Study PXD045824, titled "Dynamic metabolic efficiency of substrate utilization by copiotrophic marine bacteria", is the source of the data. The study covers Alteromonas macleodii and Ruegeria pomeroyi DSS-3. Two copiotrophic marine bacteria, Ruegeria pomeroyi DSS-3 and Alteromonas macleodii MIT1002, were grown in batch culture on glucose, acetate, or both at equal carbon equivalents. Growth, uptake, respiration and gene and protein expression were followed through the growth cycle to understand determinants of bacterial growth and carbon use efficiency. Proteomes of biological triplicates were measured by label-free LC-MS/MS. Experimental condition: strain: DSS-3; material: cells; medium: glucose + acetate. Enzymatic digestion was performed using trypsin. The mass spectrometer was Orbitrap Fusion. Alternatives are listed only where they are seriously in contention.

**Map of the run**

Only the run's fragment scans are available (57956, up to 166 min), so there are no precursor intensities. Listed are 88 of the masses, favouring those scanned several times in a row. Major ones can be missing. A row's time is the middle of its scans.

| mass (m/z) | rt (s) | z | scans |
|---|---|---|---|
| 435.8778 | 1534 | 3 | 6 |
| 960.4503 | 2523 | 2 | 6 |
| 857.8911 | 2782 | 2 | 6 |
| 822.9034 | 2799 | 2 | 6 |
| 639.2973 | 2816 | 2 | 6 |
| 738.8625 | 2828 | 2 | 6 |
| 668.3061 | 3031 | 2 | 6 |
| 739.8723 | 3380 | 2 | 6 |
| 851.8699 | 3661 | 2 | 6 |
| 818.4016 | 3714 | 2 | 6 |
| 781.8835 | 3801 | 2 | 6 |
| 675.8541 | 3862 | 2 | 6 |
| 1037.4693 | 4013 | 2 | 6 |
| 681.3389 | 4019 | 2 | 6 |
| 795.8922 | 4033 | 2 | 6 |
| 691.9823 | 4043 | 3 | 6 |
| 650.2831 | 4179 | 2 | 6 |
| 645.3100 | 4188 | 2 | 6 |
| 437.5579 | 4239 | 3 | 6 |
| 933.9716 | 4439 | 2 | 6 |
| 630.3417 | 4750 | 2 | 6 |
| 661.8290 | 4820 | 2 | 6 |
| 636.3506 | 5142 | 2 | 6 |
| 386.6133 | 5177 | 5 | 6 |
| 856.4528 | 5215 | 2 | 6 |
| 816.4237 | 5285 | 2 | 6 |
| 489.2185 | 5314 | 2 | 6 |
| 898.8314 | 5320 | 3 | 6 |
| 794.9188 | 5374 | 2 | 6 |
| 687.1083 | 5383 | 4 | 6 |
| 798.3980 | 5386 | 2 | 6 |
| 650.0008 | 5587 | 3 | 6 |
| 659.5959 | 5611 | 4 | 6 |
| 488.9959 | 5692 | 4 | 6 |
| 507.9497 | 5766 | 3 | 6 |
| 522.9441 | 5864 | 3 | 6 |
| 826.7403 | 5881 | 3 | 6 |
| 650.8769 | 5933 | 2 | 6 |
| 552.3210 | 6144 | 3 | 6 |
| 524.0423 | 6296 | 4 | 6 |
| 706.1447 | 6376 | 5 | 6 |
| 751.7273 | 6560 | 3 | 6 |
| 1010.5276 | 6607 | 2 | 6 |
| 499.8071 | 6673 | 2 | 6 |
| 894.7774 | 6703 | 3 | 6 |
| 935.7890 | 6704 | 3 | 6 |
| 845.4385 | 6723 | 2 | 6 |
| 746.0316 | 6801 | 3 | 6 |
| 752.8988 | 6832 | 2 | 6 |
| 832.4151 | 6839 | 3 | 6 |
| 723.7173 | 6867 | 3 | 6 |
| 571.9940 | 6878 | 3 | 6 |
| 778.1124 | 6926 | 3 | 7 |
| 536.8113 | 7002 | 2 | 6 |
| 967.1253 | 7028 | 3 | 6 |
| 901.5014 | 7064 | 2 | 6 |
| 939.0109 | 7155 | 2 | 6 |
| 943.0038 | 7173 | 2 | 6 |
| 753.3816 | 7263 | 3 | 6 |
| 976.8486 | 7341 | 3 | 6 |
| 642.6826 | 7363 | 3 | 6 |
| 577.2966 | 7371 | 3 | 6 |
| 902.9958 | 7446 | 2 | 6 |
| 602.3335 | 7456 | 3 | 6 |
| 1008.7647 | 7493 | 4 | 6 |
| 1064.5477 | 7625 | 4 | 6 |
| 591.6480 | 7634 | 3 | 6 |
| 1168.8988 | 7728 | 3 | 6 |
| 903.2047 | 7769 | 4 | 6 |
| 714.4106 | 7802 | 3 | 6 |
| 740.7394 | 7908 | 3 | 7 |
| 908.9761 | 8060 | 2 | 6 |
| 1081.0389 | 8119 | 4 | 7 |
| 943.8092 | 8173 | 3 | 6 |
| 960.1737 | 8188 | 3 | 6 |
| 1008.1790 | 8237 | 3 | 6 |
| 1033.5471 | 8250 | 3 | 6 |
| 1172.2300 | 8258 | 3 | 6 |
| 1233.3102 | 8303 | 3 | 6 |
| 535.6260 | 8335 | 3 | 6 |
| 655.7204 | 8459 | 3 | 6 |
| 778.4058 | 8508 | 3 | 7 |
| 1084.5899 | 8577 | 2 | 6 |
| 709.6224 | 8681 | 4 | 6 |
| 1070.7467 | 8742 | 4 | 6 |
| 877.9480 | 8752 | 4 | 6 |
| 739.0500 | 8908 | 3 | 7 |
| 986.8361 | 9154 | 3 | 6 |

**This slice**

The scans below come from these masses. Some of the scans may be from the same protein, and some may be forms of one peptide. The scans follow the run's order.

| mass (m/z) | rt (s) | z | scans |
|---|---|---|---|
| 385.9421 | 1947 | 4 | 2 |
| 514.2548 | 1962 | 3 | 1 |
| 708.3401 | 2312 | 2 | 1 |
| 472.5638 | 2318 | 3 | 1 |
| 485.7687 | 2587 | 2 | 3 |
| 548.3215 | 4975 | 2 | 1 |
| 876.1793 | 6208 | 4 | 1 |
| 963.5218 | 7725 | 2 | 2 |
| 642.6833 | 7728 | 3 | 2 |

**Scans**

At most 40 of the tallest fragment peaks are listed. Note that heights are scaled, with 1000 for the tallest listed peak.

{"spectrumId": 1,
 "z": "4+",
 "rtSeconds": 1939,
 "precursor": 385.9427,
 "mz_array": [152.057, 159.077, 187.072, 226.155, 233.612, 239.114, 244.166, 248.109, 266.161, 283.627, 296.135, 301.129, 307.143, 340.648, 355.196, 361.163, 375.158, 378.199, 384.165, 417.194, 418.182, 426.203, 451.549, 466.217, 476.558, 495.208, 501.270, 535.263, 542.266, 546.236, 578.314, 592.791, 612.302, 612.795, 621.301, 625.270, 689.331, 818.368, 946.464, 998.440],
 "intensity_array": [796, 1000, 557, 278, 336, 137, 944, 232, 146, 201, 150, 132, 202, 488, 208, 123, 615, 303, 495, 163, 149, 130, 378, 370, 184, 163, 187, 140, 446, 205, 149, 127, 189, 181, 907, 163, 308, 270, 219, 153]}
Marked peaks: y2 = 244.166; y4 = 501.270; y6 = 689.331; y7 = 818.368; y8 = 946.464; y9²⁺ = 542.266; y10²⁺ = 592.791; y11²⁺ = 621.301; y13³⁺ = 476.558; y2-H2O = 226.155; y3-NH3 = 355.196; y11-H2O²⁺ = 612.302; y11-NH3²⁺ = 612.795; internal GTH = 296.135
Candidate: IGEGTHKEGMEQPK
Confidence: almost certain
From: Glucose/Sorbosone dehydrogenase domain-containing protein (SPO1940, Q5LS30)

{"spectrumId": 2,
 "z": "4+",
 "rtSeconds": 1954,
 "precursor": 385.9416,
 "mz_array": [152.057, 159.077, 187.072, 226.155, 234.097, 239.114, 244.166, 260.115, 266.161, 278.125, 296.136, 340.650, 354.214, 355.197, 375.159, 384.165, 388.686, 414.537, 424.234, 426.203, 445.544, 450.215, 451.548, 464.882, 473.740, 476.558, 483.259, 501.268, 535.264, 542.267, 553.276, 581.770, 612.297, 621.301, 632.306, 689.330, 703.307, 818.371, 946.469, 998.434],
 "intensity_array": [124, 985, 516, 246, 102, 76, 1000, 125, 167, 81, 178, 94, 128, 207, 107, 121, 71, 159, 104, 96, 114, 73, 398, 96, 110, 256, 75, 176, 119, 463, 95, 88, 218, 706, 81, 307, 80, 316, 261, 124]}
Same precursor as scan 1 and at about the same time. The peaks in common include scan 1's y2, y4, y6, y7, y8, y9²⁺, y11²⁺ and y13³⁺.
Marked peaks: y2 = 244.166; y4 = 501.268; y5 = 632.306; y6 = 689.330; y7 = 818.371; y8 = 946.469; y8²⁺ = 473.740; y9²⁺ = 542.267; y11²⁺ = 621.301; y11³⁺ = 414.537; y13³⁺ = 476.558; y2-H2O = 226.155; y3-H2O = 354.214; y3-NH3 = 355.197; y4-H2O = 483.259; y11-H2O²⁺ = 612.297; internal GT = 159.077; internal GE = 187.072; internal TH = 239.114; internal HK = 266.161; internal GTH-H2O = 278.125; internal GTH = 296.136; internal GTHK = 424.234
Candidate: IGEGTHKEGMEQPK
Confidence: almost certain
From: Glucose/Sorbosone dehydrogenase domain-containing protein (SPO1940, Q5LS30)

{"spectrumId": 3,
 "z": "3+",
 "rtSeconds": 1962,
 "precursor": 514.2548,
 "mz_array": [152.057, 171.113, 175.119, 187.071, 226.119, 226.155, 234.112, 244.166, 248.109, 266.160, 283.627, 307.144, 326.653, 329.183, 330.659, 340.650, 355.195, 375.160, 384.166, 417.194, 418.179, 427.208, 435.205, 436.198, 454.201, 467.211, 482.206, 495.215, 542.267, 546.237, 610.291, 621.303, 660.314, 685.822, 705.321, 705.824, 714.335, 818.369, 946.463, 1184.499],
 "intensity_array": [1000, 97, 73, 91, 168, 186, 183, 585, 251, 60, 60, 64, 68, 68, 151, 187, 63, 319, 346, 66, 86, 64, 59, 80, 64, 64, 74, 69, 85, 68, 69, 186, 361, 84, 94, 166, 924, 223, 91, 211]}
Same neutral mass as scan 1, at another charge and at about the same time. Shared peaks include scan 1's y2, y7, y8, y9²⁺ and y11²⁺.
Marked peaks: y2 = 244.166; y7 = 818.369; y8 = 946.463; y9²⁺ = 542.267; y11²⁺ = 621.303; y12²⁺ = 685.822; y13²⁺ = 714.335; b2 = 171.113; y2-H2O = 226.155; y3-NH3 = 355.195; y13-H2O²⁺ = 705.321; y13-NH3²⁺ = 705.824
Candidate: IGEGTHKEGMEQPK
Confidence: highly likely
From: Glucose/Sorbosone dehydrogenase domain-containing protein (SPO1940, Q5LS30)

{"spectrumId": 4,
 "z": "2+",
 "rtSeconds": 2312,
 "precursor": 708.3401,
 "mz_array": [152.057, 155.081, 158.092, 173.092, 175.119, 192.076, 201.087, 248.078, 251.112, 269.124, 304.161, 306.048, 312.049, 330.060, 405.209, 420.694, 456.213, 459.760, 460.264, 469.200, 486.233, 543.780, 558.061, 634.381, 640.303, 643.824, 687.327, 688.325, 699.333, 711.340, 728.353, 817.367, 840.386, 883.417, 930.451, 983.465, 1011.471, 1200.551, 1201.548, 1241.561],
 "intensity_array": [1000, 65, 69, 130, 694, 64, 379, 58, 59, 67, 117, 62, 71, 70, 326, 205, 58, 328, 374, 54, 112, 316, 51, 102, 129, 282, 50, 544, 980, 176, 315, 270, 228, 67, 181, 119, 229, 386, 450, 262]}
Marked peaks: y1 = 175.119; y2 = 304.161; y3 = 405.209; y6 = 688.325; y7 = 817.367; y8 = 930.451; y9²⁺ = 543.780; y11²⁺ = 643.824; b2 = 201.087; b4 = 486.233; b6 = 728.353; b9 = 1011.471; b11 = 1241.561; y1-NH3 = 158.092; b4-NH3 = 469.200; a2 = 173.092; p-H2O²⁺ = 699.333; internal GP = 155.081
Candidate: EAERIEGPETER
Confidence: almost certain
From: Glucose/Sorbosone dehydrogenase domain-containing protein (SPO1940, Q5LS30)

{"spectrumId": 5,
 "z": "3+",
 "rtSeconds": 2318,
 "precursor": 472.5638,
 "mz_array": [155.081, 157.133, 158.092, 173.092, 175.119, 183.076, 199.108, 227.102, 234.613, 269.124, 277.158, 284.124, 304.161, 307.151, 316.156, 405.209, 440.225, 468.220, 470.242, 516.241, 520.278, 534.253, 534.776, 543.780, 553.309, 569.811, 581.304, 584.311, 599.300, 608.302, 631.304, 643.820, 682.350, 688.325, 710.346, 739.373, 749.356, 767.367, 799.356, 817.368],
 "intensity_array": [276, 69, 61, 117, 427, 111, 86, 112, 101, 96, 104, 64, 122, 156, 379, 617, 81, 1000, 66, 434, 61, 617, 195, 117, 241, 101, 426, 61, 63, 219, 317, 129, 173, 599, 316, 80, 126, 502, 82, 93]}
The same neutral mass as scan 4, at another charge and at about the same time. The peaks in common include that scan's y1, y2, y3, y6, y7, y9²⁺ and y11²⁺.
Marked peaks: y1 = 175.119; y2 = 304.161; y3 = 405.209; y4 = 534.253; y5 = 631.304; y5²⁺ = 316.156; y6 = 688.325; y7 = 817.368; y9²⁺ = 543.780; y10²⁺ = 608.302; y11²⁺ = 643.820; y1-NH3 = 158.092; y4-H2O = 516.241; y5-H2O²⁺ = 307.151; y7-H2O = 799.356; y9-H2O²⁺ = 534.776; y10-H2O²⁺ = 599.300; b2-H2O = 183.076; b4-H2O = 468.220; b4-H2O²⁺ = 234.613; b5-H2O = 581.304; b6-H2O = 710.346; b7-H2O = 767.367; a2 = 173.092; internal GP = 155.081; internal PE-CO = 199.108; internal PE = 227.102; internal EGP = 284.124
Candidate: EAERIEGPETER
Confidence: almost certain
From: Glucose/Sorbosone dehydrogenase domain-containing protein (SPO1940, Q5LS30)

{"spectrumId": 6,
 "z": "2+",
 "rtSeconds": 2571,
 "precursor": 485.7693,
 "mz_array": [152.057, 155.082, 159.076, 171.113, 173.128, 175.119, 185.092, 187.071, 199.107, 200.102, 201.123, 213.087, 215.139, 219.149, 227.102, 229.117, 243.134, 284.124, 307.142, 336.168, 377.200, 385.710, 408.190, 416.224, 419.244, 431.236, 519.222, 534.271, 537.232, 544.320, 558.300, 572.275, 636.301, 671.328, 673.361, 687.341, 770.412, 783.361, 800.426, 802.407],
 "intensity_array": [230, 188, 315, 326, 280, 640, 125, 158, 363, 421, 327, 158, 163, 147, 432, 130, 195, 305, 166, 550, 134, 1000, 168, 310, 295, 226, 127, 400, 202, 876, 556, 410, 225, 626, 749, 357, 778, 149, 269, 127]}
Marked peaks: y1 = 175.119; y3 = 431.236; y4 = 544.320; y5 = 673.361; y6 = 770.412; y6²⁺ = 385.710; b2 = 201.123; y6-NH3²⁺ = 377.200; a2 = 173.128
Candidate: LSPELQQR
Confidence: almost certain
From: Selenide,water dikinase, putative (SPO2899, Q5LPE9)
Likely co-fragmented peptide: GAAVHDLMR (2+), giving b3 = 200.102; y3 = 419.244; y4 = 534.271; y5 = 671.328

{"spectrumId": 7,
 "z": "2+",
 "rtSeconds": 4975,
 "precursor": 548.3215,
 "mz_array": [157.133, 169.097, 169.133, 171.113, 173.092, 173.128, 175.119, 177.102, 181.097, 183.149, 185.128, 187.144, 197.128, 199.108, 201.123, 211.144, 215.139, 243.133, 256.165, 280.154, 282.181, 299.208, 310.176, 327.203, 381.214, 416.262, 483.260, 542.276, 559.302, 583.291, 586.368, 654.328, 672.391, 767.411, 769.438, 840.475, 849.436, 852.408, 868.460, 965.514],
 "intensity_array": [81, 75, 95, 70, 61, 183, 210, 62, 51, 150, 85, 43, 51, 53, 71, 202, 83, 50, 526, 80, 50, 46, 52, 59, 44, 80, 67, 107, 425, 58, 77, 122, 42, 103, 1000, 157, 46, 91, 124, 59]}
Marked peaks: y1 = 175.119; y5 = 559.302; y5²⁺ = 280.154; y6 = 672.391; y7 = 769.438; y8 = 840.475; b3 = 256.165; b4 = 327.203; y5-NH3 = 542.276; a4 = 299.208; internal AL-CO = 157.133; internal AP = 169.097; internal PL-CO = 183.149; internal AL = 185.128; internal PL = 211.144; internal LAP = 282.181
Candidate: AALAPLPGMVR
Confidence: almost certain
From: Selenide,water dikinase, putative (SPO2899, Q5LPE9)
Likely co-fragmented peptide: MPTIAAMAYK (2+), giving y2 = 310.176; y3 = 381.214; y5 = 583.291; y6 = 654.328; y7 = 767.411; y8 = 868.460; y9 = 965.514

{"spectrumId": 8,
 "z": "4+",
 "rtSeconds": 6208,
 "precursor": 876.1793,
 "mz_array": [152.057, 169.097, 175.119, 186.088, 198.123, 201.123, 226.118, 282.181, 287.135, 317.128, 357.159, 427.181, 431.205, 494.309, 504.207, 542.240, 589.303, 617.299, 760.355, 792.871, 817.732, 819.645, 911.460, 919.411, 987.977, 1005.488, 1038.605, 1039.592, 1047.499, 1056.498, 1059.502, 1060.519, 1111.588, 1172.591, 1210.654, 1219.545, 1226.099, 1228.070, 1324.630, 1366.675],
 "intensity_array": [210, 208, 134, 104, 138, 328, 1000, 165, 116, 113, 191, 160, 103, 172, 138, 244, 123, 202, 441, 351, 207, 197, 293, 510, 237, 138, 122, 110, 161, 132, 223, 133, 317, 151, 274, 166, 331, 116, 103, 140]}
Marked peaks: y9 = 919.411; y10 = 1047.499; y12 = 1219.545; y20²⁺ = 987.977; y21²⁺ = 1056.498; y24²⁺ = 1226.099; y24³⁺ = 817.732; y27²⁺ = 1366.675; y27³⁺ = 911.460; y31³⁺ = 1059.502; a2 = 201.123; internal PAL = 282.181; internal QMG = 317.128; internal PQM = 357.159; internal PQMGQ = 542.240
Candidate: DLPQMGQPALPELHSAGLNEALGDKPLC[Carbamidomethyl]GGC[Carbamidomethyl]GAK
Confidence: about even
From: Selenide,water dikinase, putative (SPO2899, Q5LPE9), if the peptide is right

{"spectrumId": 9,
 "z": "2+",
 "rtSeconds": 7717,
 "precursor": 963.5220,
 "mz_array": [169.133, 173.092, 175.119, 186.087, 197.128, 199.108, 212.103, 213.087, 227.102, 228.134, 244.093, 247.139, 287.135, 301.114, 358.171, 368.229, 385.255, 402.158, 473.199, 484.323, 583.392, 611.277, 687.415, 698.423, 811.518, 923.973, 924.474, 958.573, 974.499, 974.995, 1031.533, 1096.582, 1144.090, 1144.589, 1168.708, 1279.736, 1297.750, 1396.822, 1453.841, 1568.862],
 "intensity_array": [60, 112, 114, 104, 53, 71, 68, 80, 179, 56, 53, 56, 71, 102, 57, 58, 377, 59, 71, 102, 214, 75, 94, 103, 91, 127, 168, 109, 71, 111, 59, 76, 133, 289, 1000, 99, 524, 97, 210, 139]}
Marked peaks: y1 = 175.119; y3 = 385.255; y4 = 484.323; y5 = 583.392; y6 = 698.423; y8 = 958.573; y10 = 1168.708; y11 = 1297.750; y12 = 1396.822; y13 = 1453.841; y14 = 1568.862; b2 = 173.092; b4 = 358.171; b5 = 473.199; y3-NH3 = 368.229; y11-H2O = 1279.736; b3-H2O = 212.103; b7-H2O = 611.277; internal VP-CO = 169.133; internal GQ = 186.087; internal VP = 197.128; internal EP-CO = 199.108; internal EP = 227.102; internal QD = 244.093; internal TGQ = 287.135; internal GQD = 301.114
Candidate: ATGQDGVEPLFLDVVPIR
Confidence: almost certain
From: 5-hydroxyisourate hydrolase (SPO0871, Q5LV31)

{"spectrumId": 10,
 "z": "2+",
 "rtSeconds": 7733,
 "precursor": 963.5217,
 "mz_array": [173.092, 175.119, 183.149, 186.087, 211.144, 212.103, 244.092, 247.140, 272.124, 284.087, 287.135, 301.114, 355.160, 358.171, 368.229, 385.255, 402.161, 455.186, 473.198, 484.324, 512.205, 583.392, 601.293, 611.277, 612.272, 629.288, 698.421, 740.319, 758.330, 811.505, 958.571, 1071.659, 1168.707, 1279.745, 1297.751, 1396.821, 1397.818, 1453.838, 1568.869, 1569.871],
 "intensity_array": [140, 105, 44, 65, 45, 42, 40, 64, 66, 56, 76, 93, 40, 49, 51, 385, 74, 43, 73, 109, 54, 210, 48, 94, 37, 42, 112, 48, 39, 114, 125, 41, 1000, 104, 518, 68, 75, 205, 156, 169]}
The same precursor as scan 9 and at about the same time. Shared peaks include that scan's y5, y6, y8, y10, y11, y12, y13 and y14.
Marked peaks: y1 = 175.119; y3 = 385.255; y4 = 484.324; y5 = 583.392; y6 = 698.421; y7 = 811.505; y8 = 958.571; y9 = 1071.659; y10 = 1168.707; y11 = 1297.751; y12 = 1396.821; y13 = 1453.838; y14 = 1568.869; b2 = 173.092; b4 = 358.171; b5 = 473.198; b7 = 629.288; b8 = 758.330; y3-NH3 = 368.229; y11-H2O = 1279.745; b3-H2O = 212.103; b5-H2O = 455.186; b6-H2O = 512.205; b7-H2O = 611.277; b8-H2O = 740.319; a7 = 601.293; internal PL-CO = 183.149; internal GQ = 186.087; internal PL = 211.144; internal QD = 244.092; internal DGV = 272.124; internal TGQ = 287.135; internal GQD = 301.114; internal TGQD = 402.161; y12 iso1 = 1397.818; y14 iso1 = 1569.871
Candidate: ATGQDGVEPLFLDVVPIR
Confidence: almost certain
From: 5-hydroxyisourate hydrolase (SPO0871, Q5LV31)

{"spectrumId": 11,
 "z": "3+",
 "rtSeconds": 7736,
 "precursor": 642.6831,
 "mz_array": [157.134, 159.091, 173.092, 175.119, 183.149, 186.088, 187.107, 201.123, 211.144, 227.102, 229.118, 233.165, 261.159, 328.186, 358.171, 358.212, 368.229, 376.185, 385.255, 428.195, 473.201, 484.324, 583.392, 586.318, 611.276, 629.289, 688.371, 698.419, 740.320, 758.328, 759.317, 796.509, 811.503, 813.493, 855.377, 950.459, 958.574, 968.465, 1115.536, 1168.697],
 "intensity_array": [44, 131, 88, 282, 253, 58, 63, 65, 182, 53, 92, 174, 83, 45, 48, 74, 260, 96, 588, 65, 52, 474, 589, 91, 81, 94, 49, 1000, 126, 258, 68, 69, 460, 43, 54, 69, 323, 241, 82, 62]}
The same neutral mass as scan 10, at another charge and at about the same time. Recurring here: that scan's y1, y3, y4, y5, y6, y7, y8 and y10.
Marked peaks: y1 = 175.119; y3 = 385.255; y4 = 484.324; y5 = 583.392; y6 = 698.419; y7 = 811.503; y8 = 958.574; y10 = 1168.697; b2 = 173.092; b4 = 358.171; b5 = 473.201; b7 = 629.289; b8 = 758.328; b9 = 855.377; b10 = 968.465; b11 = 1115.536; y3-NH3 = 368.229; b7-H2O = 611.276; b8-H2O = 740.320; b10-H2O = 950.459; internal PL-CO = 183.149; internal GQ = 186.088; internal VE-CO = 201.123; internal PL = 211.144; internal EP = 227.102; internal VE = 229.118; internal LF-CO = 233.165; internal LF = 261.159; internal LDV = 328.186; internal PLF = 358.212; internal FLD = 376.185; internal PLFLD = 586.318
Candidate: ATGQDGVEPLFLDVVPIR
Confidence: almost certain
From: 5-hydroxyisourate hydrolase (SPO0871, Q5LV31)

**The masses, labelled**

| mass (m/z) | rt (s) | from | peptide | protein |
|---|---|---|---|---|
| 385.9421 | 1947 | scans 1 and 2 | IGEGTHKEGMEQPK | Glucose/Sorbosone dehydrogenase domain-containing protein (Q5LS30) |
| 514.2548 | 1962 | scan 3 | IGEGTHKEGMEQPK | Glucose/Sorbosone dehydrogenase domain-containing protein (Q5LS30) |
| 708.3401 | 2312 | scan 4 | EAERIEGPETER | Glucose/Sorbosone dehydrogenase domain-containing protein (Q5LS30) |
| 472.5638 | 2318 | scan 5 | EAERIEGPETER | Glucose/Sorbosone dehydrogenase domain-containing protein (Q5LS30) |
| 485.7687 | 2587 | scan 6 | LSPELQQR | Selenide,water dikinase, putative (Q5LPE9) |
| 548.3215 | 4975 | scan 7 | AALAPLPGMVR | Selenide,water dikinase, putative (Q5LPE9) |
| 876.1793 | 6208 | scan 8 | DLPQMGQPALPELHSAGLNEALGDKPLC[Carbamidomethyl]GGC[Carbamidomethyl]GAK (uncertain) | Selenide,water dikinase, putative (Q5LPE9), if the peptide is right |
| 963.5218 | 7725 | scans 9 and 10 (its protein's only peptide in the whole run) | ATGQDGVEPLFLDVVPIR | 5-hydroxyisourate hydrolase (Q5LV31) (rests on one peptide) |
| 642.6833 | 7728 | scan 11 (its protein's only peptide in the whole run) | ATGQDGVEPLFLDVVPIR | 5-hydroxyisourate hydrolase (Q5LV31) (rests on one peptide) |

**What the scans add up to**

- Scans 1, 2, 3, 4 and 5: 2 peptides of Glucose/Sorbosone dehydrogenase domain-containing protein (SPO1940, Q5LS30). These scans cover residues 270-283 and 330-341 of its 370 residues.
- Scans 6 and 7: 2 peptides of Selenide,water dikinase, putative (SPO2899, Q5LPE9). These scans cover residues 411-421 and 490-497 of its 719 residues. Scan 8 may belong here too.